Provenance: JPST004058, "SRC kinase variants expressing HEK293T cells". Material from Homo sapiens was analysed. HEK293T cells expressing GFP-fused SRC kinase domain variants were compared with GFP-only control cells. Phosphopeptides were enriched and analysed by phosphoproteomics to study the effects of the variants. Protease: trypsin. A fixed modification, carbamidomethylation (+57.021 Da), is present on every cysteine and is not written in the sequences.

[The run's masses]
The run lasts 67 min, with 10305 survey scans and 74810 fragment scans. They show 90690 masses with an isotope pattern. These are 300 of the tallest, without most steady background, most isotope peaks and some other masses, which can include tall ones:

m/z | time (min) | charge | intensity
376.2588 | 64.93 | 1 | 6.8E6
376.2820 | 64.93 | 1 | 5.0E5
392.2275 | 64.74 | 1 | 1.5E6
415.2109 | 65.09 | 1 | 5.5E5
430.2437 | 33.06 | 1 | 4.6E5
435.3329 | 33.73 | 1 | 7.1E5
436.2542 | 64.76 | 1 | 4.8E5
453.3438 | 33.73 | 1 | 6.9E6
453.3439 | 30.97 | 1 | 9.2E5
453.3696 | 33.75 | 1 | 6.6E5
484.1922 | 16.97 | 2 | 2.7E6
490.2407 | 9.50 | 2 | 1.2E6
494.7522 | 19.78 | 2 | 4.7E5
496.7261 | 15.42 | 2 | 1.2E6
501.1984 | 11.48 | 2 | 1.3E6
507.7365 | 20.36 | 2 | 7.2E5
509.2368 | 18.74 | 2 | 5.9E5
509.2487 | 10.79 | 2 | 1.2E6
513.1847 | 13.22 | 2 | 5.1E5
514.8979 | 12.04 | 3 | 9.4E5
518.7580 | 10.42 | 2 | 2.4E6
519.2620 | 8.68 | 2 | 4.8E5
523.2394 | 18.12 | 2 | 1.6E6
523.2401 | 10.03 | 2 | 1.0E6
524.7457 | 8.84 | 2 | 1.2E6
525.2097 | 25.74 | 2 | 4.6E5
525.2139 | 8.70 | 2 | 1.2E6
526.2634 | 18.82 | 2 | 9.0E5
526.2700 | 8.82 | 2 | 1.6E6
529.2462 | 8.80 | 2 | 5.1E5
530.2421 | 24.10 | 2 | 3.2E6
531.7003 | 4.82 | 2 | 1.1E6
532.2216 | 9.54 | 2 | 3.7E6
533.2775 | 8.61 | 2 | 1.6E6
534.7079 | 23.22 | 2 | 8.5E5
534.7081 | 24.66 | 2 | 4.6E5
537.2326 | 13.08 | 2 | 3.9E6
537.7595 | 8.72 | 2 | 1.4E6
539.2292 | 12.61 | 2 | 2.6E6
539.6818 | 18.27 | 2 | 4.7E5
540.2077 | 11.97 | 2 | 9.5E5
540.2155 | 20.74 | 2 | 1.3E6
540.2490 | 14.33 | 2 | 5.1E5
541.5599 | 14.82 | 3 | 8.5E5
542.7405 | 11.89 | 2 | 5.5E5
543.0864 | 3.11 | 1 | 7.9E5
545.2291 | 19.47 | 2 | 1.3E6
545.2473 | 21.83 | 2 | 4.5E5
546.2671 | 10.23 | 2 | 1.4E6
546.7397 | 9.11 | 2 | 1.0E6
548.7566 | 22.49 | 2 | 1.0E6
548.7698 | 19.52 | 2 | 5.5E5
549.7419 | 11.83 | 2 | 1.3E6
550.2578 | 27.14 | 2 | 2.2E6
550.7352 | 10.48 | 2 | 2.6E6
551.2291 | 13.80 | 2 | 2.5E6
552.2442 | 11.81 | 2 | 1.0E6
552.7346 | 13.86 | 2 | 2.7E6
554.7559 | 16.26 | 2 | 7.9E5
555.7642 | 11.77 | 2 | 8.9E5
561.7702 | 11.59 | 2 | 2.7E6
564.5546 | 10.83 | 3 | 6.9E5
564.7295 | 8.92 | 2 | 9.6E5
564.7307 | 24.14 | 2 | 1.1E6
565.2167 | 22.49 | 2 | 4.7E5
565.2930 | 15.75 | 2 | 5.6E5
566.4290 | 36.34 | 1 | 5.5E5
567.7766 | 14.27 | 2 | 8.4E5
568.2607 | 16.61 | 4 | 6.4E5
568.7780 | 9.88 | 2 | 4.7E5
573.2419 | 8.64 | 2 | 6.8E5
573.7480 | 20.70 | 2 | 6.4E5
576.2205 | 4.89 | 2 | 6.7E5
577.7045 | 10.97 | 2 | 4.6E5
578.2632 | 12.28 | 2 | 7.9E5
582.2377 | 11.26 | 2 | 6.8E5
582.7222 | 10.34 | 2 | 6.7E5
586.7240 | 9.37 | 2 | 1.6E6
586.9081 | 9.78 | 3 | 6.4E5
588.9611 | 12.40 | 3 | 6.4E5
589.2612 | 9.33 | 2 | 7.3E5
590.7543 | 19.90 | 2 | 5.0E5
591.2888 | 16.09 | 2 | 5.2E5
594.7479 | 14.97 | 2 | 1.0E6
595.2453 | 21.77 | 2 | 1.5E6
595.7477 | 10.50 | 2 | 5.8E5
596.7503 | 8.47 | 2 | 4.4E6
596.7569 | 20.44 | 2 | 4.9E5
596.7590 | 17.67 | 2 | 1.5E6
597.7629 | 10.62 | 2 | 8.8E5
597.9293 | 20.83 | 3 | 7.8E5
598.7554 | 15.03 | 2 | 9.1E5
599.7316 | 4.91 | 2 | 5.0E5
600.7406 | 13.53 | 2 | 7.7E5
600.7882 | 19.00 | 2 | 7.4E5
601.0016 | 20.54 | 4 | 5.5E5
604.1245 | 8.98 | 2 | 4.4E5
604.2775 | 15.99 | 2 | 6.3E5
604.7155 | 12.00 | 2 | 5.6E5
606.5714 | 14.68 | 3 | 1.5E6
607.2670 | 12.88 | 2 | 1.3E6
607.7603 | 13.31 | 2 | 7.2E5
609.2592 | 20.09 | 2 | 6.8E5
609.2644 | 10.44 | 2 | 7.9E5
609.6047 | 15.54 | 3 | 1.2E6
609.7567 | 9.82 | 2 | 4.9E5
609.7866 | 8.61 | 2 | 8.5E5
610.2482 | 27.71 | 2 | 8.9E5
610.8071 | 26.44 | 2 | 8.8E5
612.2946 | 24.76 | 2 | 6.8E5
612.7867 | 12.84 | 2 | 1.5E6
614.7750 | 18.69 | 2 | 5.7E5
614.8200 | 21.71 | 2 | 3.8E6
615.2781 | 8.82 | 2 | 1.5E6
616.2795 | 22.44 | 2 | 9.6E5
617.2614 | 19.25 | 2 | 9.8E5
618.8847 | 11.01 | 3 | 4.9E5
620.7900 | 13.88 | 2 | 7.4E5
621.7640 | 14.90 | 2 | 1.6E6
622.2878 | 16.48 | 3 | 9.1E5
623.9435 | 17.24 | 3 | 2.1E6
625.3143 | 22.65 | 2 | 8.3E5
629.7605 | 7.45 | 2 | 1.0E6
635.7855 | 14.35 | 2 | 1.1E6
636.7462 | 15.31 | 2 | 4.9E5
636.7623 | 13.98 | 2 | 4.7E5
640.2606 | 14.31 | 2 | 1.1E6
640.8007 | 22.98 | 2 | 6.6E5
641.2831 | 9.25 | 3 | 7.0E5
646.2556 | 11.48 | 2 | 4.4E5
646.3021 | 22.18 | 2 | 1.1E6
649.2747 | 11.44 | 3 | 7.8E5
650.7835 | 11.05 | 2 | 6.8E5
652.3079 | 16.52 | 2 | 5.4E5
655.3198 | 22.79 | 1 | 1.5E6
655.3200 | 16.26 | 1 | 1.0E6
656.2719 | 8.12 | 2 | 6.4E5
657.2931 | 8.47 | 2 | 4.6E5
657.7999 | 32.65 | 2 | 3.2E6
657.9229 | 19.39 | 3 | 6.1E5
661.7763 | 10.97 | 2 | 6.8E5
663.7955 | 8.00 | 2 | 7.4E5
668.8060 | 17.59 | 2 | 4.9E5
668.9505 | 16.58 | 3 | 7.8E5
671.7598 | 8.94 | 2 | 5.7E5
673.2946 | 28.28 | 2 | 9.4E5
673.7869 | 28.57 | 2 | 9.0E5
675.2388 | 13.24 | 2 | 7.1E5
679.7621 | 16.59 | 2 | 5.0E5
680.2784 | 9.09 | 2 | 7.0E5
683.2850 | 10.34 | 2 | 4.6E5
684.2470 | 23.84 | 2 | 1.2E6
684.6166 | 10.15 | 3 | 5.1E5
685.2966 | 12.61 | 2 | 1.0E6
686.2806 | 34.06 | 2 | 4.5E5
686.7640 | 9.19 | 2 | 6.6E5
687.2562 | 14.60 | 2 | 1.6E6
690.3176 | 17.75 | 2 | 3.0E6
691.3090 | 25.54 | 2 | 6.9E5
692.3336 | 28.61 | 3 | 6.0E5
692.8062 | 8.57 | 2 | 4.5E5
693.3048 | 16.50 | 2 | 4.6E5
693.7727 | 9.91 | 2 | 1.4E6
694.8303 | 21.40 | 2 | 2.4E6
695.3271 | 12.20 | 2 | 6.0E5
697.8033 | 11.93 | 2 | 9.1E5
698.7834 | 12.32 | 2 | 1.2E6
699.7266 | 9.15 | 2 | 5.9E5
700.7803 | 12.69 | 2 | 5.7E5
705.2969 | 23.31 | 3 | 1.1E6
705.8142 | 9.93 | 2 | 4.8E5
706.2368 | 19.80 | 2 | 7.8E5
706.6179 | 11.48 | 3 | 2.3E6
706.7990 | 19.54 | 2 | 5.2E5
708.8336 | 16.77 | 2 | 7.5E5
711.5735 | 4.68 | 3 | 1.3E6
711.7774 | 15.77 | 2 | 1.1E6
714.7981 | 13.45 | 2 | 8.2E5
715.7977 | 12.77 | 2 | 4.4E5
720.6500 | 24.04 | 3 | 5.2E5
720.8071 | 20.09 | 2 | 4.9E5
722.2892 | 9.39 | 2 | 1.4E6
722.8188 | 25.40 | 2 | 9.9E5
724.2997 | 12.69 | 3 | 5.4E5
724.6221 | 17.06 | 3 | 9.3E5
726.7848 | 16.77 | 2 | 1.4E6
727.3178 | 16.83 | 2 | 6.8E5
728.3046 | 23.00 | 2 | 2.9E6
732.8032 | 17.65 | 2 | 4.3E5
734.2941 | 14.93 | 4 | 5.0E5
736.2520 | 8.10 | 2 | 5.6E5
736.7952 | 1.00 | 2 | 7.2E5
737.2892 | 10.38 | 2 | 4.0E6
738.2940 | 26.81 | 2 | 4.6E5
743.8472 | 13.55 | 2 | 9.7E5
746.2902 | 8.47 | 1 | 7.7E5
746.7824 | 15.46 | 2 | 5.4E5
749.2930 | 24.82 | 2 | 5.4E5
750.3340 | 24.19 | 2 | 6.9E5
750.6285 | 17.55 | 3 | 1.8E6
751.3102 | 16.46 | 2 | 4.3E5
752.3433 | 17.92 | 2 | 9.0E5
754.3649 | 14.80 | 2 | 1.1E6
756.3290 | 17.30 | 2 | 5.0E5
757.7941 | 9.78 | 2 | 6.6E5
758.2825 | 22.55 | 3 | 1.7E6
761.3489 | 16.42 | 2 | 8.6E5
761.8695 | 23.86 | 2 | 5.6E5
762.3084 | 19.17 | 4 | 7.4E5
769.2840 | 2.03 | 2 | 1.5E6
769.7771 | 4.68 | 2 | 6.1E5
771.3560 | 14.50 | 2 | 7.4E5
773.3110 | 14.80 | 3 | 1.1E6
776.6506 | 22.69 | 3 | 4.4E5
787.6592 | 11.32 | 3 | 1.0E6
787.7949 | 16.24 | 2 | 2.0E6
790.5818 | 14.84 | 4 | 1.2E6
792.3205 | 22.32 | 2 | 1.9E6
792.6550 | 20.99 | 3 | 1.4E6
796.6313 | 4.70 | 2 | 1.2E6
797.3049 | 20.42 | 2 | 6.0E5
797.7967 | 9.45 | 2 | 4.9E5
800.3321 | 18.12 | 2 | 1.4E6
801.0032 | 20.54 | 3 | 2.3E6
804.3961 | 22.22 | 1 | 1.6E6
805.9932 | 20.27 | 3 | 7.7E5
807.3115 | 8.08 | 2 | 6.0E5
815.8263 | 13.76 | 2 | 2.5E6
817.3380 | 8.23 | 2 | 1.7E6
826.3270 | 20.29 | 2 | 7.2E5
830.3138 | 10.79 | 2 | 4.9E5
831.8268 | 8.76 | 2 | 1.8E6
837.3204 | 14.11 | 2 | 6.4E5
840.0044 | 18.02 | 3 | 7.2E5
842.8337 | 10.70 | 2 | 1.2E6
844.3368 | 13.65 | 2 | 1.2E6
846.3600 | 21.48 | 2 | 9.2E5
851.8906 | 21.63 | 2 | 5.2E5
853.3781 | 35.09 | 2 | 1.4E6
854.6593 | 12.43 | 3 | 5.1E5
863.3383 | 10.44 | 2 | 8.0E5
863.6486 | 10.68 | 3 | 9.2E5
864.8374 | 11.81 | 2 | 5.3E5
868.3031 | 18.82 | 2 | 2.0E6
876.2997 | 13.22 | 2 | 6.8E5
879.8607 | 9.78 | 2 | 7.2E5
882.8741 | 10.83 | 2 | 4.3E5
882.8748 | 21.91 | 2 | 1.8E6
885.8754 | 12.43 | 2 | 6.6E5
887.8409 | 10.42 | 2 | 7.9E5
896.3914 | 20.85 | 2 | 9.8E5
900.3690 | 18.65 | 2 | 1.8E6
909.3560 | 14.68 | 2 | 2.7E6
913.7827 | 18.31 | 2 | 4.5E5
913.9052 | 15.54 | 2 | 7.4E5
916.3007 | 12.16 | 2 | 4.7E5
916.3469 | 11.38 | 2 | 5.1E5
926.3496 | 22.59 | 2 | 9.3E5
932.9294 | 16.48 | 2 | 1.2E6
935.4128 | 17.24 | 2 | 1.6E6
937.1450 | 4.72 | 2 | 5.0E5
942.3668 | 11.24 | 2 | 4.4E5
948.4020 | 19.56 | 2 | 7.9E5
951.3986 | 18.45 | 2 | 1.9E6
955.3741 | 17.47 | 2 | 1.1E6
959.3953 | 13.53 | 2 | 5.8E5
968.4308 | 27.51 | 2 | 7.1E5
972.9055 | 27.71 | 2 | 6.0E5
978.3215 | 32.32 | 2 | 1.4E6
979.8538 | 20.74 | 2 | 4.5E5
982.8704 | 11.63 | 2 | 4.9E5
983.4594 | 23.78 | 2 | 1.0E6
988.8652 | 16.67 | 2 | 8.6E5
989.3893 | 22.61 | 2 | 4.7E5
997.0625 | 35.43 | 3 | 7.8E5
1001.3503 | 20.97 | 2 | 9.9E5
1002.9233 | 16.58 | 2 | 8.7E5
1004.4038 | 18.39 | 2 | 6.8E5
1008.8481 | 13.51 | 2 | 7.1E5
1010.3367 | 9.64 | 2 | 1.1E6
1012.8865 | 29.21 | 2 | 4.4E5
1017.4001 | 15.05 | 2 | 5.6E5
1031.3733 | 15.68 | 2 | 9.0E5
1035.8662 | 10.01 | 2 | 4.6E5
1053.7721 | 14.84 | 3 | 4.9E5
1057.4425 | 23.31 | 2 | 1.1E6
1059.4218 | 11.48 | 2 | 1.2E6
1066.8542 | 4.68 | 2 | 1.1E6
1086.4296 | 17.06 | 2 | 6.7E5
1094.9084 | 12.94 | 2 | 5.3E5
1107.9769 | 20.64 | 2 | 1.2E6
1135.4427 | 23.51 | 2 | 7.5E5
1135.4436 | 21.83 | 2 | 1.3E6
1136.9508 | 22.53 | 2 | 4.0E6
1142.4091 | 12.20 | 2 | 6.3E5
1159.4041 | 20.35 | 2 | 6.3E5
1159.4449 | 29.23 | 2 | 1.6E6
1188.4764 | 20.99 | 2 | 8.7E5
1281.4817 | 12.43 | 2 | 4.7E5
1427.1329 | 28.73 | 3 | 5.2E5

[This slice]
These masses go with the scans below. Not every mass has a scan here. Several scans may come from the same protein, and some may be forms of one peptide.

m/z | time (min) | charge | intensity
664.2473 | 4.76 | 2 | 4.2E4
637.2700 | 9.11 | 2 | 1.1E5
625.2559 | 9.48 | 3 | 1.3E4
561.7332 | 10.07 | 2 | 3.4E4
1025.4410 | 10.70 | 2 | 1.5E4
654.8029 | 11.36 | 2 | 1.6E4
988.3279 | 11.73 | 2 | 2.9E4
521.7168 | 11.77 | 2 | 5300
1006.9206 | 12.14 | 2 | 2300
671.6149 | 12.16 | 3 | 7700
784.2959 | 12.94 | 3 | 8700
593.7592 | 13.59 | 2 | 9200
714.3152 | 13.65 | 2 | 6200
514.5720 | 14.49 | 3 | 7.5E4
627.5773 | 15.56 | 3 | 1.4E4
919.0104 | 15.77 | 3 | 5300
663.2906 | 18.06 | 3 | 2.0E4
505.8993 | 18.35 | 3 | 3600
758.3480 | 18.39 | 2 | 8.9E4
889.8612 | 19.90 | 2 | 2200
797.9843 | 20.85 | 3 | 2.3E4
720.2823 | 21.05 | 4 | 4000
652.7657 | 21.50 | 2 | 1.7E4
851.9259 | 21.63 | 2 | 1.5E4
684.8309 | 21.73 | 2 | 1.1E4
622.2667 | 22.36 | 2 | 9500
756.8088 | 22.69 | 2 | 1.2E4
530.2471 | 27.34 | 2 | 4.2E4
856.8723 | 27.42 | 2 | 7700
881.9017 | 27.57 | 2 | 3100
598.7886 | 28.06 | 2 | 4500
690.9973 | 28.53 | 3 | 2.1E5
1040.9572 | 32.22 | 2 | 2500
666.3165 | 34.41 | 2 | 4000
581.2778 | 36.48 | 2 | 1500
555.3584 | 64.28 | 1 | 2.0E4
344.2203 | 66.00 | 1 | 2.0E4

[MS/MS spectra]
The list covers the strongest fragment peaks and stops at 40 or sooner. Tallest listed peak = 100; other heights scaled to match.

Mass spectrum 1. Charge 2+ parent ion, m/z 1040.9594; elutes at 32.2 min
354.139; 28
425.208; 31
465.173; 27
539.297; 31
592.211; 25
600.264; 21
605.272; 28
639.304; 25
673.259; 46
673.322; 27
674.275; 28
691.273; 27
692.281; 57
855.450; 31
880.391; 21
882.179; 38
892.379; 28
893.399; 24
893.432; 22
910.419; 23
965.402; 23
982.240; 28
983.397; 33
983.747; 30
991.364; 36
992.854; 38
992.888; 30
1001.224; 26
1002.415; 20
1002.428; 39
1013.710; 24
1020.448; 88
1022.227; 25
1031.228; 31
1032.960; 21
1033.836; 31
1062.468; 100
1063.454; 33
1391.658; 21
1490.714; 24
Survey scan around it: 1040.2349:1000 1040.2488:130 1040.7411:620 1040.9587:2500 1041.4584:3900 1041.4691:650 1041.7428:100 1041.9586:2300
Sequences that fit: {"CTNSEVTVQPS(ph)PYLSYR": "low", "CTNSEVTVQPSPYLS(ph)YR": "very low", "CTNSEVTVQPSPY(ph)LSYR": "very low"}
Positional isomers that this scan does not fully resolve.
Peak assignments (top candidate):
y3	425.208
b5	592.211
b6-18	673.259
b6	691.273
y15^2	910.419
y7	965.402
b9-17	1002.415
y8	1062.468

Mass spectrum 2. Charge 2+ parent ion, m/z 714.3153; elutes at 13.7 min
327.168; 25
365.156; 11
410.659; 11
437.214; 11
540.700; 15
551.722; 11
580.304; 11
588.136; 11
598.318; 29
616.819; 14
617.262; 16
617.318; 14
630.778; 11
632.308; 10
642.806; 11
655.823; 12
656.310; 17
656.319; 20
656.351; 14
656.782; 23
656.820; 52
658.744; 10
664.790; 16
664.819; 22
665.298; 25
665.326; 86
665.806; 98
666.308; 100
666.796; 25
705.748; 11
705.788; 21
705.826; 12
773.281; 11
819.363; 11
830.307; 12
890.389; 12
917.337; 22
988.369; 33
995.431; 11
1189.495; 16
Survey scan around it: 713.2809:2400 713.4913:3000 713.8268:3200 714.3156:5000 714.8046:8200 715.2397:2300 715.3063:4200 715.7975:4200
Sequences that fit: {"PAASIASGGSNSS(ph)NK": "very low", "PAASIASGGSNS(ph)SNK": "very low", "PAASIASGGS(ph)NSSNK": "very low"}
Positional isomers that this scan does not fully resolve.
Peak assignments (top candidate):
b4	327.168
b7-18	580.304
b7	598.318
y14-18^2	656.782
parent-98^2	665.326
parent-17^2	705.788
y7	773.281
y9-98	819.363
y8	830.307
y10-98	890.389
y9	917.337
y10	988.369

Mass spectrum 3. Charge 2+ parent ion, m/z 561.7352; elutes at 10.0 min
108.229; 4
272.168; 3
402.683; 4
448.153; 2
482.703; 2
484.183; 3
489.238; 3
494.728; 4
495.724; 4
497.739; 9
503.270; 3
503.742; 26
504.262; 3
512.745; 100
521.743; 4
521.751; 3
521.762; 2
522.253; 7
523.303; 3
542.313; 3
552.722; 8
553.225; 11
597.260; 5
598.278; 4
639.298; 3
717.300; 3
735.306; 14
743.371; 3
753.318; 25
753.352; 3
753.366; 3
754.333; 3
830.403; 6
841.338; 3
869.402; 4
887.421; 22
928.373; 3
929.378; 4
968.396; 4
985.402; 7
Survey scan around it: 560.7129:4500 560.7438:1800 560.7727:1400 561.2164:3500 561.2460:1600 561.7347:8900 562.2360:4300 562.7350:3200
Sequences that fit: {"HGSSDISS(ph)PR": "fairly high", "HGSSDIS(ph)SPR": "very low"}
Positional isomers that this scan does not fully resolve.
Peak assignments (top candidate):
y2	272.168
b5	484.183
parent-98^2	512.745
parent-18^2	552.722
parent-17^2	553.225
b6	597.260
y5	639.298
y7-98	743.371
b8-98	753.318
y8-98	830.403
y7	841.338
y9-98	887.421
y8	928.373
y9	985.402

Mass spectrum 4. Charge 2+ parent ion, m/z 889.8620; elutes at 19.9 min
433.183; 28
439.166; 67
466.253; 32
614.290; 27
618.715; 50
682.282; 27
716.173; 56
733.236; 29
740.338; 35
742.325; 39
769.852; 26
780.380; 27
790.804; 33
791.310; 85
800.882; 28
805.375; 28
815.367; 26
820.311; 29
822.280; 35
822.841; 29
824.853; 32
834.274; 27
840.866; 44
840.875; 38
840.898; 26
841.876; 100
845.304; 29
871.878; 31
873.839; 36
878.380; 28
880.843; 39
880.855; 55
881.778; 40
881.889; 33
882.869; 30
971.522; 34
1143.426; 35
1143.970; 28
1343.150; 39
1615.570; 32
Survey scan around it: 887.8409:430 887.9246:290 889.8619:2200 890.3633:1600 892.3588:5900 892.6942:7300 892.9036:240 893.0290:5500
Sequences that fit: {"TPGCQSPGVGRY(ph)S(ph)PR": "low", "TPGCQS(ph)PGVGRYS(ph)PR": "very low", "TPGCQS(ph)PGVGRY(ph)SPR": "very low"}
Positional isomers that this scan does not fully resolve.
Peak assignments (top candidate):
y3	439.166
y11^2	682.282
y5-98	740.338
y13^2	790.804
parent-98^2	840.866
parent-18^2	880.855

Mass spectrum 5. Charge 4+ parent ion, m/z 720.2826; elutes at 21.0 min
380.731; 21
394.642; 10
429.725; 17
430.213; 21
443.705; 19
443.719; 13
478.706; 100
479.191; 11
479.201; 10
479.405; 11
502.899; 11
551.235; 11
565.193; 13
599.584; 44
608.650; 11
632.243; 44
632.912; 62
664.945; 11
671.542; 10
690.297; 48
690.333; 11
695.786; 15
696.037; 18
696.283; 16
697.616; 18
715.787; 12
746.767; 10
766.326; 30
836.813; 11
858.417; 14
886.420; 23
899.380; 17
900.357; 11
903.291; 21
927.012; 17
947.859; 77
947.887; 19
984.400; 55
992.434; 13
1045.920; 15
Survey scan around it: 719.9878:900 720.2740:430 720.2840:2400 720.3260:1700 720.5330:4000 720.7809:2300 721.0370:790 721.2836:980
Sequences that fit: {"VTRS(ph)PS(ph)PVPQEEHS(ph)DPEMTEEEK": "low", "VT(ph)RSPS(ph)PVPQEEHS(ph)DPEMTEEEK": "very low"}
Positional isomers that this scan does not fully resolve.
Peak assignments (top candidate):
b6^2	394.642
b8-98^2	443.719
y15^3	632.243
b6-98	690.297
parent-98^4	695.786
parent-98^4 isotope	696.037
parent-98^4 2nd isotope	696.283
y17^3	697.616
y6	766.326
b8-98	886.420
y22^3	927.012
y15^2	947.859
b8	984.400
y8	992.434
y17^2	1045.920

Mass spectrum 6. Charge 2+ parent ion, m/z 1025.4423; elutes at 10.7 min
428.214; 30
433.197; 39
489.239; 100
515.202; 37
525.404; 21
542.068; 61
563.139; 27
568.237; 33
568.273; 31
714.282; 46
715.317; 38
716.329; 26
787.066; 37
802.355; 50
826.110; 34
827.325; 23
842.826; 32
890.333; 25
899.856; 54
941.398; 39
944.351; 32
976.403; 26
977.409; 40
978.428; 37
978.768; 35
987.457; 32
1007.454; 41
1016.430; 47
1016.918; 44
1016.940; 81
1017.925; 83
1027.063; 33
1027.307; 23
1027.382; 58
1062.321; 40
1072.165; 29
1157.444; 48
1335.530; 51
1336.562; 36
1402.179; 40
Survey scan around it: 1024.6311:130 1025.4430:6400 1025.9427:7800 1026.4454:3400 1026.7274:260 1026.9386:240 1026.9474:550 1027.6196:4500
Sequences that fit: {"GPSGTDTVSGQSNSGNN(deam)GNNGK": "low"}
Peak assignments:
y5	489.239
b6	515.202
b8	715.317
b9	802.355
y10	976.403
b11	987.457
parent-18^2	1016.430
parent-17^2	1016.918
parent-18^2 isotope	1016.940
y14	1335.530

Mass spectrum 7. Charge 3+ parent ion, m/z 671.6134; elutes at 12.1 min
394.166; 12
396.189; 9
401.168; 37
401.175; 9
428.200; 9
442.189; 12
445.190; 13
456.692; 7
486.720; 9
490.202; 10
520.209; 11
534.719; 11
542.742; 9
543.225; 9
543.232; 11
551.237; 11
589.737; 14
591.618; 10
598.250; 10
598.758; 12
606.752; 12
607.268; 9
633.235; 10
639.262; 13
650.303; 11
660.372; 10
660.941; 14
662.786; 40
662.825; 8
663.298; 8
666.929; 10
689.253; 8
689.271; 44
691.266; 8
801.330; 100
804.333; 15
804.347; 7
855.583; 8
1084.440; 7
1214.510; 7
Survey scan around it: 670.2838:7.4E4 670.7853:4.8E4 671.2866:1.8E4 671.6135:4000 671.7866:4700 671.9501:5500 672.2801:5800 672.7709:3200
Sequences that fit: {"ERECNPPNSQPASY(ph)QR": "fairly high"}
Peak assignments:
PPNS internal	396.189
y6^2	401.168
b7^2	442.189
y7-17^2	456.692
b8-18^2	490.202
b10-17^2	598.250
b10-17^2 isotope	598.758
b10^2	606.752
y4	633.235
y11^2	662.786
b5	689.271
y6	801.330
b9	1084.440

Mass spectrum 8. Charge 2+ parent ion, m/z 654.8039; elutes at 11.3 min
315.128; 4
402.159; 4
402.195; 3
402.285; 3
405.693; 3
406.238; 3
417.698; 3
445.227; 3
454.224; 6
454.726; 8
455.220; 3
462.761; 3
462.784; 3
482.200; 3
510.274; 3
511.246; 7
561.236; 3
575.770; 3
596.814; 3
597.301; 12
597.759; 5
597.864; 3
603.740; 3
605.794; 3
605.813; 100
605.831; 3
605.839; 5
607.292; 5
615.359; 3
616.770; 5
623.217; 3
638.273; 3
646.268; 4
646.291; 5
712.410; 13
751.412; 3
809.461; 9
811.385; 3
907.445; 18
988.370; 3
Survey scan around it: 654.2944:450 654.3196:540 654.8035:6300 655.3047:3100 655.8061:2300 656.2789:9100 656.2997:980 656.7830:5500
Sequences that fit: {"SAENPPSGS(ph)VRK": "low", "SAENPPS(ph)GSVRK": "low"}
Positional isomers that this scan does not fully resolve.
Peak assignments (top candidate):
b4	402.159
y3	402.285
y7^2	405.693
y8^2	454.224
y9^2	511.246
y10^2	575.770
parent-98^2	605.813
y6-98	615.359
parent-17^2	646.291
y7-98	712.410
y8-98	809.461
y8	907.445
b10-18	988.370

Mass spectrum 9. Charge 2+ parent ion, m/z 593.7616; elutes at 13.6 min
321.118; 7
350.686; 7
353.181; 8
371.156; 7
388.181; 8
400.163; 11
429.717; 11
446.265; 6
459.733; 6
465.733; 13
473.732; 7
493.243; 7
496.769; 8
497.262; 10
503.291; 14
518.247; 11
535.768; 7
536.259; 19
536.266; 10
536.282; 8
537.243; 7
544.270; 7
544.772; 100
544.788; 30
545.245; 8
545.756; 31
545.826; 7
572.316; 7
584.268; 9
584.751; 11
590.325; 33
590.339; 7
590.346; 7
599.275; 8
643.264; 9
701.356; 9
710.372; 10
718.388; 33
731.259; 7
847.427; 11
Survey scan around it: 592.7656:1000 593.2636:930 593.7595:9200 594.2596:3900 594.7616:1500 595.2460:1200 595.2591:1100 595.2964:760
Sequences that fit: {"SAT(ph)EQSGTGIR": "low", "S(ph)ATEQSGTGIR": "low"}
Positional isomers that this scan does not fully resolve.
Peak assignments (top candidate):
y7-18^2	350.686
b4-98	371.156
y4	446.265
y9-98^2	465.733
y5	503.291
parent-98^2	544.772
y6-18	572.316
parent-18^2	584.751
y6	590.325
b7-98	643.264
y7-17	701.356
y7	718.388
y8	847.427

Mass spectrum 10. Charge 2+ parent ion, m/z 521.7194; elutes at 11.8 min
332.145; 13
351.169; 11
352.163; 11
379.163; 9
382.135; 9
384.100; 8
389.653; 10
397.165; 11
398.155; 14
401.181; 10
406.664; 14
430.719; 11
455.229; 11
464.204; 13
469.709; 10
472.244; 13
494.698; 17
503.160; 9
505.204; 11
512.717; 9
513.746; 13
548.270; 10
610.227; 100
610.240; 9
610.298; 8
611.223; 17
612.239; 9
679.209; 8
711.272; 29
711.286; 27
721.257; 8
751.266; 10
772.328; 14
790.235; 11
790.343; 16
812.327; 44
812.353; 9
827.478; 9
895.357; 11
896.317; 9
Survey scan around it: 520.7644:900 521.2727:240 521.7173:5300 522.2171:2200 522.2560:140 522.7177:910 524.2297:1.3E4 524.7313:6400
Sequences that fit: {"DHEISY(ph)AK": "fairly high"}
Peak assignments:
b3	382.135
y7^2	464.204
parent-18^2	512.717
y6-18	772.328
y6	790.343
b7	896.317

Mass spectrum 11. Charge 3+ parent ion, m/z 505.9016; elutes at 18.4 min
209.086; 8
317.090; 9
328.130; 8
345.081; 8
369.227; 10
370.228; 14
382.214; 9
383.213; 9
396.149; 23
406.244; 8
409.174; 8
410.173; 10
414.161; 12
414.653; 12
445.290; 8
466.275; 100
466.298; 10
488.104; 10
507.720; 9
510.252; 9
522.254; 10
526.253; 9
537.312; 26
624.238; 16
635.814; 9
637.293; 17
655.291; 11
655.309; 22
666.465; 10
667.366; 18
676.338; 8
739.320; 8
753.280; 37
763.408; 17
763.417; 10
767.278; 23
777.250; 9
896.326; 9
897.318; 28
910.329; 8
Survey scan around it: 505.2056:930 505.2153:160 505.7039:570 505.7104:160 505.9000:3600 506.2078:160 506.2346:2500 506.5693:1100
Sequences that fit: {"LQS(ph)SQEPEAPPPR": "low", "LQSS(ph)QEPEAPPPR": "low"}
Positional isomers that this scan does not fully resolve.
Peak assignments (top candidate):
y3	369.227
y7^2	382.214
y4	466.275
b5-98	526.253
y5	537.312
b5	624.238
b6-98	655.309
b6	753.280
y7	763.408

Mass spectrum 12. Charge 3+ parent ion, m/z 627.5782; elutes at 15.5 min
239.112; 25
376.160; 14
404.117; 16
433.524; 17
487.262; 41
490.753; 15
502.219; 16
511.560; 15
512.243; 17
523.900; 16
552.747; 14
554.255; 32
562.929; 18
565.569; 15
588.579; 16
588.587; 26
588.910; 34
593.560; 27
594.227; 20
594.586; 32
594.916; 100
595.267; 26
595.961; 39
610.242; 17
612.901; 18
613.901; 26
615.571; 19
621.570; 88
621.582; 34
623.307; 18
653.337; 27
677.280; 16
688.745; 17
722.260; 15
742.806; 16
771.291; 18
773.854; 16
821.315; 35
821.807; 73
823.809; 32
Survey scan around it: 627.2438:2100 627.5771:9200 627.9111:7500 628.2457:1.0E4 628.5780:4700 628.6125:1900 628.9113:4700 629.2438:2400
Sequences that fit: unassigned

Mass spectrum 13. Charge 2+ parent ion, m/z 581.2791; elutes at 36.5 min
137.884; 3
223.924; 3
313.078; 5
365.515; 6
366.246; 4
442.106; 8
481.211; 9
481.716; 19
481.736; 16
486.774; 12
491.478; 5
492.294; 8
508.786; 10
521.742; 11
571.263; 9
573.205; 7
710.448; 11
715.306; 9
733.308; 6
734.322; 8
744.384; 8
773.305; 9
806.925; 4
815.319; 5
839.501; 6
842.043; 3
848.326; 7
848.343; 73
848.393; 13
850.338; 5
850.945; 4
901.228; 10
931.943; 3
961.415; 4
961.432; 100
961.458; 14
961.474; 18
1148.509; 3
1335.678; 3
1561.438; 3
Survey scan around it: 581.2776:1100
Sequences that fit: {"SIIDY(ph)TLEK": "medium"}
Peak assignments:
y7^2	481.211
y5-18	715.306
y5	733.308
b6	773.305
y6	848.343
y7	961.432

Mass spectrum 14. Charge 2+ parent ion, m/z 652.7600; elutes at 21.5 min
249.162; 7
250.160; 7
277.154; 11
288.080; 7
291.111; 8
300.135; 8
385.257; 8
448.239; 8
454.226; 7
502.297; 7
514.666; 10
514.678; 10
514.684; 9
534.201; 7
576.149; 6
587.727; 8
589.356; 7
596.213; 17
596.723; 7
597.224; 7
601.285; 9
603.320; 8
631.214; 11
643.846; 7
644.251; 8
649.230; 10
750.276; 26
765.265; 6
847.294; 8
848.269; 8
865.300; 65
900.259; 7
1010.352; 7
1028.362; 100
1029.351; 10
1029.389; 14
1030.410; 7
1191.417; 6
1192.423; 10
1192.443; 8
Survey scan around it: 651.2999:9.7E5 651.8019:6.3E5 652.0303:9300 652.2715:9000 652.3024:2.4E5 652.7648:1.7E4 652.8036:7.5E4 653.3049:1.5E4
Sequences that fit: {"LYYDTDY(ph)GSK": "high"}
Peak assignments:
a2	249.162
b2	277.154
y8^2	514.684
y4	534.201
y9^2	596.213
y5-18	631.214
parent-17^2	644.251
y5	649.230
y6	750.276
y7-18	847.294
y7-17	848.269
y7	865.300
y8-18	1010.352
y8	1028.362
y9	1191.417

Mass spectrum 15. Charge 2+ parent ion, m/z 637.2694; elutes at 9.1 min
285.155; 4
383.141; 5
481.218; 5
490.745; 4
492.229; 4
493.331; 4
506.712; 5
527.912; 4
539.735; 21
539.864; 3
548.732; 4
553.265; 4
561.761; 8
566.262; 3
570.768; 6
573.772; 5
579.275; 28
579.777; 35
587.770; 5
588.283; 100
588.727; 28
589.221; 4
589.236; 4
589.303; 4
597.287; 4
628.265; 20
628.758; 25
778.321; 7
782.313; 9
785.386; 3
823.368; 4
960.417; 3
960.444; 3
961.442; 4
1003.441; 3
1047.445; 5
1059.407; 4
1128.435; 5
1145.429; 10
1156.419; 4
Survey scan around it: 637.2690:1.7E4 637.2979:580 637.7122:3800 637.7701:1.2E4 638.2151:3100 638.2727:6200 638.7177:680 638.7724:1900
Sequences that fit: {"KSS(ph)LGNDETDK": "medium", "KS(ph)SLGNDETDK": "very low"}
Positional isomers that this scan does not fully resolve.
Peak assignments (top candidate):
b3-98	285.155
b7-17^2	383.141
y4	492.229
b9^2	506.712
parent-98^2	588.283
y5-18	589.236
parent-18^2	628.265
parent-17^2	628.758
y7	778.321
b7	782.313
y9-98	960.417
y10-98	1047.445
y10	1145.429

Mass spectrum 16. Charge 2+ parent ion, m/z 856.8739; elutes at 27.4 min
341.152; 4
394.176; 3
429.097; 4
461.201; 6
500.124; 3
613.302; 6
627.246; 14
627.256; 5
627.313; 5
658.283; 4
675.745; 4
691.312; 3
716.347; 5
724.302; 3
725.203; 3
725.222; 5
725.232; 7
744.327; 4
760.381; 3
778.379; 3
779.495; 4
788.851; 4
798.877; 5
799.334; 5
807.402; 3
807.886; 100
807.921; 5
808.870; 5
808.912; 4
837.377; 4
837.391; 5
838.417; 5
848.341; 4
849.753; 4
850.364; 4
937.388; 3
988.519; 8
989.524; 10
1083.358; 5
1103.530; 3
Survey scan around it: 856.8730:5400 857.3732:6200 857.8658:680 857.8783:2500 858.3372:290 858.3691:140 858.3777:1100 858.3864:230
Sequences that fit: {"NS(ph)RDGDPLPSSLSCK": "fairly high"}
Peak assignments:
y3	394.176
b6-98	627.246
y13^2	716.347
b7-98	724.302
b6	725.222
y7	778.379
parent-98^2	807.886
b8-98	837.391
parent-17^2	848.341
y9	988.519
y10	1103.530

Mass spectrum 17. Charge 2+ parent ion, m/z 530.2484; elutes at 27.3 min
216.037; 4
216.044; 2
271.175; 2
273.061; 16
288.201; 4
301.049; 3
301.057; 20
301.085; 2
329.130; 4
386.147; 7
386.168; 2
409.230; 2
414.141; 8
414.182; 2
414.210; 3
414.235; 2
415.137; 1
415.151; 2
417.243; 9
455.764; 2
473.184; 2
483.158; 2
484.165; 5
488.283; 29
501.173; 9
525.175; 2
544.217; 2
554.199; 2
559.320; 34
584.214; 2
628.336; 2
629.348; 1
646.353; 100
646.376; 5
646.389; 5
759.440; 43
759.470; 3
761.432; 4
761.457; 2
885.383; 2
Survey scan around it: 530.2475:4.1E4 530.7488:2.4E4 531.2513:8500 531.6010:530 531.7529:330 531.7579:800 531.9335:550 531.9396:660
Sequences that fit: {"GY(ph)ISAAELR": "high"}
Peak assignments:
y2-17	271.175
a2	273.061
y2	288.201
b2	301.057
a3	386.147
b3	414.141
y3	417.243
b4-18	483.158
y4	488.283
b4	501.173
b5-18	554.199
y5	559.320
y6-18	628.336
y6	646.353
y7	759.440
b8	885.383

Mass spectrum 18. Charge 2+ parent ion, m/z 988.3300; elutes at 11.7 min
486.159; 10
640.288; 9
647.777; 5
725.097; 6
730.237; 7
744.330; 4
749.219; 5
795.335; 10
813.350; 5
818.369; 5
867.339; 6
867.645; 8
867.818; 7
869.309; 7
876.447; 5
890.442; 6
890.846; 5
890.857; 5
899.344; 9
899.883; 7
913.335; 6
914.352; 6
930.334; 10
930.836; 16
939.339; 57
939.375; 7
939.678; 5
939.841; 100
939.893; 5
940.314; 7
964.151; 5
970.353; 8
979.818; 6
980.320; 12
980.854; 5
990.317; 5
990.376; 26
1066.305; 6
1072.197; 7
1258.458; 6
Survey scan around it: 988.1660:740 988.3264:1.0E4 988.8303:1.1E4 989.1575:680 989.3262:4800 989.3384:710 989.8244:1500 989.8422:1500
Sequences that fit: {"KFDHESS(ph)PGT(ph)DEDKS(ph)G": "low", "KFDHES(ph)S(ph)PGTDEDKS(ph)G": "very low"}
Positional isomers that this scan does not fully resolve.
Peak assignments (top candidate):
y4	486.159
y6	730.237
b6	744.330
b7-98	813.350
parent-98^2	939.339
parent-98^2 isotope	939.841
parent-17^2	979.818
parent-17^2 isotope	980.320
b8-18	990.376

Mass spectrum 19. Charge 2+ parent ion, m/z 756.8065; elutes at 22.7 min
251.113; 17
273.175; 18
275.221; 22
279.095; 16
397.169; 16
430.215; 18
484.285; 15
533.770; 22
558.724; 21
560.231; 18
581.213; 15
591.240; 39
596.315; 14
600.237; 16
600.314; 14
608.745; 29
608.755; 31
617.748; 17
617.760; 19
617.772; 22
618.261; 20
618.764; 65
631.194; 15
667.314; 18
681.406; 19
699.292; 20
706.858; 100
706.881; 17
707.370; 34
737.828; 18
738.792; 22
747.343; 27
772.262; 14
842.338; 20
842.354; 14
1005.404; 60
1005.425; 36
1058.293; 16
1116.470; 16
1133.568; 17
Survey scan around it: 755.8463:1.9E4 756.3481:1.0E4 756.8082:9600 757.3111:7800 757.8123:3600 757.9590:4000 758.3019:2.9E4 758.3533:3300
Sequences that fit: {"DYTQYY(ph)DHISK": "medium", "DYTQY(ph)YDHISK": "very low"}
Positional isomers that this scan does not fully resolve.
Peak assignments (top candidate):
b2	279.095
y4	484.285
y8-17^2	558.724
y9-18^2	608.755
y9^2	617.760
y9^2 isotope	618.261
y10^2	699.292
y6	842.338
y7	1005.404

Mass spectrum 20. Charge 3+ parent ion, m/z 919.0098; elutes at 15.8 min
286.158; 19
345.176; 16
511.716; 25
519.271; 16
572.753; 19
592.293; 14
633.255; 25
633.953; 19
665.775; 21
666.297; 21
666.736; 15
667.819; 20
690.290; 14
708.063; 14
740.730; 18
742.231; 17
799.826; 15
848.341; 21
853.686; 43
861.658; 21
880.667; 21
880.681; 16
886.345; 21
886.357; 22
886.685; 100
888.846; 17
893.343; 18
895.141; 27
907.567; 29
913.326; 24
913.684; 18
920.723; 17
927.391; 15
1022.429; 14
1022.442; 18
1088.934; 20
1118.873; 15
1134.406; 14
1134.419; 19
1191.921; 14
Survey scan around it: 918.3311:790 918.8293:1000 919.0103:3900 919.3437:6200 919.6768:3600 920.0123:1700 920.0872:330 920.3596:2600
Sequences that fit: unidentified

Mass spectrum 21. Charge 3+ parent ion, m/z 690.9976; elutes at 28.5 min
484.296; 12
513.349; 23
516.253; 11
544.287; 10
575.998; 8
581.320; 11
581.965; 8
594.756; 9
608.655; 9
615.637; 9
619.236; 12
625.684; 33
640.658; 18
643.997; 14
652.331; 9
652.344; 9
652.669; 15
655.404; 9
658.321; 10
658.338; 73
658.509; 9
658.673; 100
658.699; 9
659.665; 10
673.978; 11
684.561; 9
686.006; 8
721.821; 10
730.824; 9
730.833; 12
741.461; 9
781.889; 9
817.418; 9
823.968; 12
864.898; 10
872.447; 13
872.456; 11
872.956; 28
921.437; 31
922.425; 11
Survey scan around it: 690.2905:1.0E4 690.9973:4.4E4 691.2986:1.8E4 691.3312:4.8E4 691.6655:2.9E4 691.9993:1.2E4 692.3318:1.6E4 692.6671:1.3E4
Sequences that fit: {"TQLSQGRS(ph)S(ph)PQLDPLRK": "low", "TQLS(ph)QGRSS(ph)PQLDPLRK": "very low", "TQLS(ph)QGRS(ph)SPQLDPLRK": "very low"}
Positional isomers that this scan does not fully resolve.
Peak assignments (top candidate):
y4	513.349
parent-98^3	658.338
parent-98^3 isotope	658.673
b13-98^2	730.833
y6	741.461
y14^2	864.898
y15-98^2	872.447
y15-98^2 isotope	872.956
y15^2	921.437

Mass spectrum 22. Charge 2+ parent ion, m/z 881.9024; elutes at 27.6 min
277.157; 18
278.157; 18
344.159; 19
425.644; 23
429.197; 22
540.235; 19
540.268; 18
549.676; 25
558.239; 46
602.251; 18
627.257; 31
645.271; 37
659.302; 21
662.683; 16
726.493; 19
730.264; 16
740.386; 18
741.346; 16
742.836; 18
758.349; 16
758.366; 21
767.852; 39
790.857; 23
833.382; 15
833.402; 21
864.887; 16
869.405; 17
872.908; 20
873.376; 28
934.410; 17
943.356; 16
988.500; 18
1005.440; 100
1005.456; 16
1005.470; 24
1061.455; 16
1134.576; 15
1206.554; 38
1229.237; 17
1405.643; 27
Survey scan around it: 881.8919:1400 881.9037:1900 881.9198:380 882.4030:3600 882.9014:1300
Sequences that fit: {"IDEAESLNDEELEEK": "fairly high"}
Peak assignments:
b4	429.197
b5-18	540.235
b5	558.239
b6-18	627.257
b6	645.271
b7	758.349
y13^2	767.852
parent-18^2	872.908
parent-17^2	873.376
y8	1005.440
y12	1405.643

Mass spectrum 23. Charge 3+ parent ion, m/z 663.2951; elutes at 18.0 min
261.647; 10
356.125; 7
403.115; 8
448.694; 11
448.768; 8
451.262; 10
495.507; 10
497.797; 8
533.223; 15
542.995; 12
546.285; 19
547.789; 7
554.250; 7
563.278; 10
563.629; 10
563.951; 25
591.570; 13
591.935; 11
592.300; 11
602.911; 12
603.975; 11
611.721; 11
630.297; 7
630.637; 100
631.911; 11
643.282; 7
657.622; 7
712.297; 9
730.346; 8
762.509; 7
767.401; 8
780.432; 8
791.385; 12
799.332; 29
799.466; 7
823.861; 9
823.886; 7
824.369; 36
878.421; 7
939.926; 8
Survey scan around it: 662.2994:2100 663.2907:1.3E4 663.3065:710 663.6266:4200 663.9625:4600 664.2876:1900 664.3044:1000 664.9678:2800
Sequences that fit: {"S(ph)DQRENSPVQSIRS(ph)PK": "low", "SDQRENS(ph)PVQSIRS(ph)PK": "very low", "S(ph)DQRENSPVQS(ph)IRSPK": "very low", "SDQRENS(ph)PVQS(ph)IRSPK": "very low"}
Positional isomers that this scan does not fully resolve.
Peak assignments (top candidate):
b8-98^2	448.694
y8-98^2	448.768
y9^2	546.285
parent-98^3	630.637
parent-17^3	657.622
b6-98	712.297
b7-98	799.332
b14-98^2	823.861
y7-17	878.421

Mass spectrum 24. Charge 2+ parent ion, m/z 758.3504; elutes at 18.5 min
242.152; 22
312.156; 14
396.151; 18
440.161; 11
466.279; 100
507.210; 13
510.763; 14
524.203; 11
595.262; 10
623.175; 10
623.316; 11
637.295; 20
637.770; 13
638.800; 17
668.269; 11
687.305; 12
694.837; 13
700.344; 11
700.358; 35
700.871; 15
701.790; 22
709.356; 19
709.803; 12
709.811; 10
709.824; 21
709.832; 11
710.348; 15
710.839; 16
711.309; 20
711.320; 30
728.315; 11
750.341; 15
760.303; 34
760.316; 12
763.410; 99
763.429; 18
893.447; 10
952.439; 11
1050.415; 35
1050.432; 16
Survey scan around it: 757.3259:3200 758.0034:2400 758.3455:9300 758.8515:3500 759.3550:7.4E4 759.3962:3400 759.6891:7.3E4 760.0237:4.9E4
Sequences that fit: {"LQSS(ph)QEPEAPPPR": "low", "LQS(ph)SQEPEAPPPR": "very low"}
Positional isomers that this scan does not fully resolve.
Peak assignments (top candidate):
b2	242.152
b3-17	312.156
y4	466.279
y9^2	510.763
y11^2	637.770
y12^2	701.790
parent-98^2	709.356
y7	763.410
b9-98	952.439
b9	1050.415

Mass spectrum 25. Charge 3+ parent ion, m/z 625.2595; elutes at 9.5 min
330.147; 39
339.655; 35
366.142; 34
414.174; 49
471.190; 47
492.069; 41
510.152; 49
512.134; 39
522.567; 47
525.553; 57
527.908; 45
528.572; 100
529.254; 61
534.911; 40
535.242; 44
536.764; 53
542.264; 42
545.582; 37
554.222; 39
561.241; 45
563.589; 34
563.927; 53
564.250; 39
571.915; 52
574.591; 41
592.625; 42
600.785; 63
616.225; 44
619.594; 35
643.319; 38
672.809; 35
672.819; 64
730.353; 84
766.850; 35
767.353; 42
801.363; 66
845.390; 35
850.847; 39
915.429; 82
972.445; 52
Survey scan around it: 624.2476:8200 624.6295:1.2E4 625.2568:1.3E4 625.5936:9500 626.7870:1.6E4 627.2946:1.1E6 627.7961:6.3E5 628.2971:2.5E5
Sequences that fit: {"SSS(ph)STGSEVGGQSTGSNHK": "low", "SSSS(ph)TGSEVGGQSTGSNHK": "very low", "S(ph)SSSTGSEVGGQSTGSNHK": "very low", "SS(ph)SSTGSEVGGQSTGSNHK": "very low"}
Positional isomers that this scan does not fully resolve.
Peak assignments (top candidate):
b5-18	512.134
y5	542.264
y12^2	600.785
y6	643.319
y14^2	672.809
y7	730.353
y16^2	766.850
y16^2 isotope	767.353
y17-98^2	801.363
y9	915.429
y10	972.445

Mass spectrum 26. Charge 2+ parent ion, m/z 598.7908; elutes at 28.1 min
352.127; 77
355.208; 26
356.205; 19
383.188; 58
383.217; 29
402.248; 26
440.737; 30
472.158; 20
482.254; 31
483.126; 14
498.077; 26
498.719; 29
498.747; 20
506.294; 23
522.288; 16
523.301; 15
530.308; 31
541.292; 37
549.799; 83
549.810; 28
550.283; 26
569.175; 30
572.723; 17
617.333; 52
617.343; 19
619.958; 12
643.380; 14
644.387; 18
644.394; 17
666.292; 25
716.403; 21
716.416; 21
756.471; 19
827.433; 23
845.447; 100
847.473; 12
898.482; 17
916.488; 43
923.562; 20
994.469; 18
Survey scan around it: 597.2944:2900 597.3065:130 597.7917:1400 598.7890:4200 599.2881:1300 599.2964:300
Sequences that fit: {"S(ph)IAEVSQNLR": "high"}
Peak assignments:
b3	352.127
b4-98	383.188
y3	402.248
b5-98	482.254
y4	530.308
parent-98^2	549.799
y5	617.333
y6	716.403
y7-18	827.433
y7	845.447
y8-18	898.482
y8	916.488

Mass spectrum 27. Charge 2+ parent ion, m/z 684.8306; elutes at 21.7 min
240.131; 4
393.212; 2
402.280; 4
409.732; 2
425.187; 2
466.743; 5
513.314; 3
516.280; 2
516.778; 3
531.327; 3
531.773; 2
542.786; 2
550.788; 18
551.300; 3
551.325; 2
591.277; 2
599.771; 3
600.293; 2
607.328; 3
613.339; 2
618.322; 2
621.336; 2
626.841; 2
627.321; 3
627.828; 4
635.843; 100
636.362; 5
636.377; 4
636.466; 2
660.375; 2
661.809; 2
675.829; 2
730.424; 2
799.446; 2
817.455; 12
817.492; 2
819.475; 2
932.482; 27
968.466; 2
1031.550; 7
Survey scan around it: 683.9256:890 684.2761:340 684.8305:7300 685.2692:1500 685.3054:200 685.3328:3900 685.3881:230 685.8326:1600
Sequences that fit: {"GLS(ph)VDSAQEVKR": "high"}
Peak assignments:
y3	402.280
y8^2	466.743
y4-18	513.314
y9^2	516.280
y9^2 isotope	516.778
y4	531.327
y10-98^2	550.788
y11-98^2	607.328
parent-98^2	635.843
parent-18^2	675.829
y6	730.424
y7-18	799.446
y7	817.455
y8	932.482
b10-98	968.466
y9	1031.550

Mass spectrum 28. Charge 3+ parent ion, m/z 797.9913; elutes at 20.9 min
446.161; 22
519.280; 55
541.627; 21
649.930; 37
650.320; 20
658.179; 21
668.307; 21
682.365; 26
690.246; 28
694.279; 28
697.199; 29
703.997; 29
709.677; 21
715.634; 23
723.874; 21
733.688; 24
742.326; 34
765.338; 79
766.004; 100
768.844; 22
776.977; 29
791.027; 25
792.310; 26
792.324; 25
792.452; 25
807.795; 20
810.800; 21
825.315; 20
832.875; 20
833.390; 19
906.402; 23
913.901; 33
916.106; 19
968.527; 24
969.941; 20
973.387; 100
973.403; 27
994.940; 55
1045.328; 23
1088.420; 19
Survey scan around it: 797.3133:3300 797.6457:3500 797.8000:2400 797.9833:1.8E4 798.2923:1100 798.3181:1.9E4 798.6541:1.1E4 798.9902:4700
Sequences that fit: unassigned

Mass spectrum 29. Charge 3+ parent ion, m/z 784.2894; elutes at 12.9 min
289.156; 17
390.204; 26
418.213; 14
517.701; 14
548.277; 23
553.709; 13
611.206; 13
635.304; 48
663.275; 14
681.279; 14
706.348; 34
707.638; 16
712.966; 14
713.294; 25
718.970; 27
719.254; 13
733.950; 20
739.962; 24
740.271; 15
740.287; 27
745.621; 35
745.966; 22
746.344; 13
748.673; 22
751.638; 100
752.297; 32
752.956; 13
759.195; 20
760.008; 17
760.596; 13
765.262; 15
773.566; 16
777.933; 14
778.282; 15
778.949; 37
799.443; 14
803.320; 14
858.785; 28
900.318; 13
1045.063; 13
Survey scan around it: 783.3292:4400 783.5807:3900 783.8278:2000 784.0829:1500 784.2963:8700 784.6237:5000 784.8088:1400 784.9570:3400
Sequences that fit: {"HLDGEEDGS(ph)SDQS(ph)QASGTTGGR": "low", "HLDGEEDGSS(ph)DQS(ph)QASGTTGGR": "very low", "HLDGEEDGS(ph)S(ph)DQSQASGTTGGR": "very low"}
Positional isomers that this scan does not fully resolve.
Peak assignments (top candidate):
y4	390.204
y6	548.277
y7	635.304
b6-18	663.275
b6	681.279
y8	706.348
parent-98^3	751.638
y15^2	778.282
b15^2	858.785
y17^2	900.318

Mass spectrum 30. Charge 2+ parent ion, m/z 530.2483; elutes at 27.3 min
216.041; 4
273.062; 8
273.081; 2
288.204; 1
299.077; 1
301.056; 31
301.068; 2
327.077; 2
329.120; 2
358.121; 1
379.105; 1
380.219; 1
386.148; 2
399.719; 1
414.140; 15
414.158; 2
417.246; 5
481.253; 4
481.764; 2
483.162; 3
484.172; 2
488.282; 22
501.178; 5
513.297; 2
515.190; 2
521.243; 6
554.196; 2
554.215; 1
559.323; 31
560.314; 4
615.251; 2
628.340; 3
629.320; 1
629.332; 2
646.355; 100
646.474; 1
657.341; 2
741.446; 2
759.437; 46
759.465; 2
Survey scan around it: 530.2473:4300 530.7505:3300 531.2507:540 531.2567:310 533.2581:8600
The same precursor as scan 17 and at about the same time. Recurring here: scan 17's b3, b4, y2, y3, y4, y5, y6 and y7.
Sequences that fit: {"GY(ph)ISAAELR": "high"}
Peak assignments:
imm. Y(ph)	216.041
a2	273.062
y2	288.204
b2	301.056
y7^2	380.219
a3	386.148
b3	414.140
y3	417.246
parent-98^2	481.253
b4-18	483.162
y4	488.282
b4	501.178
Y(ph)ISA internal	515.190
parent-18^2	521.243
b5-18	554.196
y5	559.323
y6-18	628.340
y6-17	629.320
y6	646.355
y7	759.437

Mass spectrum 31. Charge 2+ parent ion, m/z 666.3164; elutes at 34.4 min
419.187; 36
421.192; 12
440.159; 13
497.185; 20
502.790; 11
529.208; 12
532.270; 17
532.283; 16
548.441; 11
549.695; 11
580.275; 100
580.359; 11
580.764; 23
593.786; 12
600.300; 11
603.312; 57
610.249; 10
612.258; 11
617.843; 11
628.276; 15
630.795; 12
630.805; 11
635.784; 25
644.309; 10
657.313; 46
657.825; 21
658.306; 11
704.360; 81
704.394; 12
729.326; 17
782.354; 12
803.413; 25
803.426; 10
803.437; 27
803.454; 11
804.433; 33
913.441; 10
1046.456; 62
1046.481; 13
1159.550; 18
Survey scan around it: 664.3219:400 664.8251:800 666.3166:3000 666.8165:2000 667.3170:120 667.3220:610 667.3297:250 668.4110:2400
Sequences that fit: {"ATLY(ph)VTAIEDR": "high"}
Peak assignments:
y3	419.187
b4	529.208
y4	532.270
y9^2	580.275
y5	603.312
b5	628.276
y10^2	630.795
parent-18^2	657.313
y6	704.360
b6	729.326
b7-18	782.354
y7	803.426
b8	913.441
y8	1046.456
y9	1159.550

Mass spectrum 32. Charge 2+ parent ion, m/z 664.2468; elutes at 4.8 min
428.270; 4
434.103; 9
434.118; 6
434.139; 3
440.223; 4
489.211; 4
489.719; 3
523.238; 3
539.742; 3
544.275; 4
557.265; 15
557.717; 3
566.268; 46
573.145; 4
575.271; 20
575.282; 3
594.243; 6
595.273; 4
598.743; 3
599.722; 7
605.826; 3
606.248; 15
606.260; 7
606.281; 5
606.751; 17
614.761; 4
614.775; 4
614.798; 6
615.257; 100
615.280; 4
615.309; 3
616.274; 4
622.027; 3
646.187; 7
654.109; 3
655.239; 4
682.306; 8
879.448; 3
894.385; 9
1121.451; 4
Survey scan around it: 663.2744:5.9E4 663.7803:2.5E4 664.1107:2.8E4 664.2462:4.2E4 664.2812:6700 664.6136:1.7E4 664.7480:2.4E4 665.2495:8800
Sequences that fit: {"HDT(ph)PDSS(ph)PRR": "fairly high", "HDT(ph)PDS(ph)SPRR": "very low"}
Positional isomers that this scan does not fully resolve.
Peak assignments (top candidate):
y3	428.270
b3	434.103
y8-98^2	489.211
y4	595.273
parent-98^2	615.257
b5	646.187
parent-18^2	655.239
y5	682.306
y7	894.385

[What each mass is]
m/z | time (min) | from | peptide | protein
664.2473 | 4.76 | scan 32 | HDT(ph)PDSS(ph)PRR (site uncertain) | BUD13
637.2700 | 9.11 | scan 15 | KSS(ph)LGNDETDK (site uncertain) | COBL
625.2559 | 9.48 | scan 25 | SSS(ph)STGSEVGGQSTGSNHK (site uncertain) | TNRC6B
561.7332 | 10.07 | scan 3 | HGSSDISS(ph)PR (site uncertain) | BUD13
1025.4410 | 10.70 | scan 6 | GPSGTDTVSGQSNSGNN(deam)GNNGK (only a guess) | TNRC6B, if the peptide is right
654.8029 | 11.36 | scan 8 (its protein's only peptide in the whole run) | SAENPPSGS(ph)VRK (site uncertain) | MORF4L2 (rests on one peptide)
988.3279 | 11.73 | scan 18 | KFDHESS(ph)PGT(ph)DEDKS(ph)G (only a guess) | PPIG, if the peptide is right
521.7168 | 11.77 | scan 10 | DHEISY(ph)AK | UBR4
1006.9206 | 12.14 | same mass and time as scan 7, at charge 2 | ERECNPPNSQPASY(ph)QR | PPIG
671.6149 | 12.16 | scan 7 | ERECNPPNSQPASY(ph)QR | PPIG
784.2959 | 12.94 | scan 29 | HLDGEEDGS(ph)SDQS(ph)QASGTTGGR (site uncertain) | MAGED2
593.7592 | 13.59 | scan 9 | SAT(ph)EQSGTGIR (site uncertain) | AIFM1
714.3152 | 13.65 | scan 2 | PAASIASGGSNSS(ph)NK (site uncertain) | SMARCA5
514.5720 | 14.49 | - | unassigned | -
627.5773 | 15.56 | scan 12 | unassigned | -
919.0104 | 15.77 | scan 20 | unassigned | -
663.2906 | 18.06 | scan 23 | S(ph)DQRENSPVQSIRS(ph)PK (site uncertain) | TICRR
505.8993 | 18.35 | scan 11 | LQS(ph)SQEPEAPPPR (site uncertain) | MAGED2
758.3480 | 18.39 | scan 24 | LQSS(ph)QEPEAPPPR (site uncertain) | MAGED2
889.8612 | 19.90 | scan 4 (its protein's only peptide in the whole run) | TPGCQSPGVGRY(ph)S(ph)PR (only a guess) | AXIN2, if the peptide is right (rests on one peptide)
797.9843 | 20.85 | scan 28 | unassigned | -
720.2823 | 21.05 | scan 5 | VTRS(ph)PS(ph)PVPQEEHS(ph)DPEMTEEEK (only a guess) | PNISR, if the peptide is right
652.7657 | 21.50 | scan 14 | LYYDTDY(ph)GSK | UTP3
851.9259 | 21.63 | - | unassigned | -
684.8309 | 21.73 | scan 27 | GLS(ph)VDSAQEVKR | TRRAP
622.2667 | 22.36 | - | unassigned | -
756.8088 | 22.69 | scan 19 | DYTQYY(ph)DHISK (site uncertain) | CDC123
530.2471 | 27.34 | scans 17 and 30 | GY(ph)ISAAELR | CALM1
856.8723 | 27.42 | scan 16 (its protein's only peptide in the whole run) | NS(ph)RDGDPLPSSLSCK | MVD (rests on one peptide)
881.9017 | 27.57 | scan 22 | IDEAESLNDEELEEK | SMARCA5
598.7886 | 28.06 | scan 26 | S(ph)IAEVSQNLR | TICRR
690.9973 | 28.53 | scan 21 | TQLSQGRS(ph)S(ph)PQLDPLRK (site uncertain) | LSM14A
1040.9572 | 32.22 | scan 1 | CTNSEVTVQPS(ph)PYLSYR (site uncertain) | CDC123
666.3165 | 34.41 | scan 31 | ATLY(ph)VTAIEDR | PRMT1
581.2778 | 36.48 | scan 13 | SIIDY(ph)TLEK (uncertain) | ZEB2, if the peptide is right
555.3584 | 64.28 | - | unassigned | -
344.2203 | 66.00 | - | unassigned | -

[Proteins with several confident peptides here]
- Scans 1 and 19: 2 peptides of Translation initiation factor eIF2 assembly protein (CDC123, O75794). These scans cover residues 194-204 and 289-305 of its 336 residues.
- Scans 2 and 22: 2 peptides of SWI/SNF-related matrix-associated actin-dependent regulator of chromatin subfamily A member 5 (SMARCA5, O60264). These scans cover residues 20-34 and 820-834 of its 1052 residues.
- Scans 3 and 32: 2 peptides of BUD13 homolog (BUD13, Q9BRD0). These scans cover residues 121-130 and 233-242 of its 619 residues.
- Scans 11, 24 and 29: 2 peptides of Melanoma-associated antigen D2 (MAGED2, Q9UNF1). These scans cover residues 182-203 and 262-274 of its 606 residues.
- Scans 23 and 26: 2 peptides of Treslin (TICRR, Q7Z2Z1). These scans cover residues 865-874 and 1051-1066 of its 1910 residues.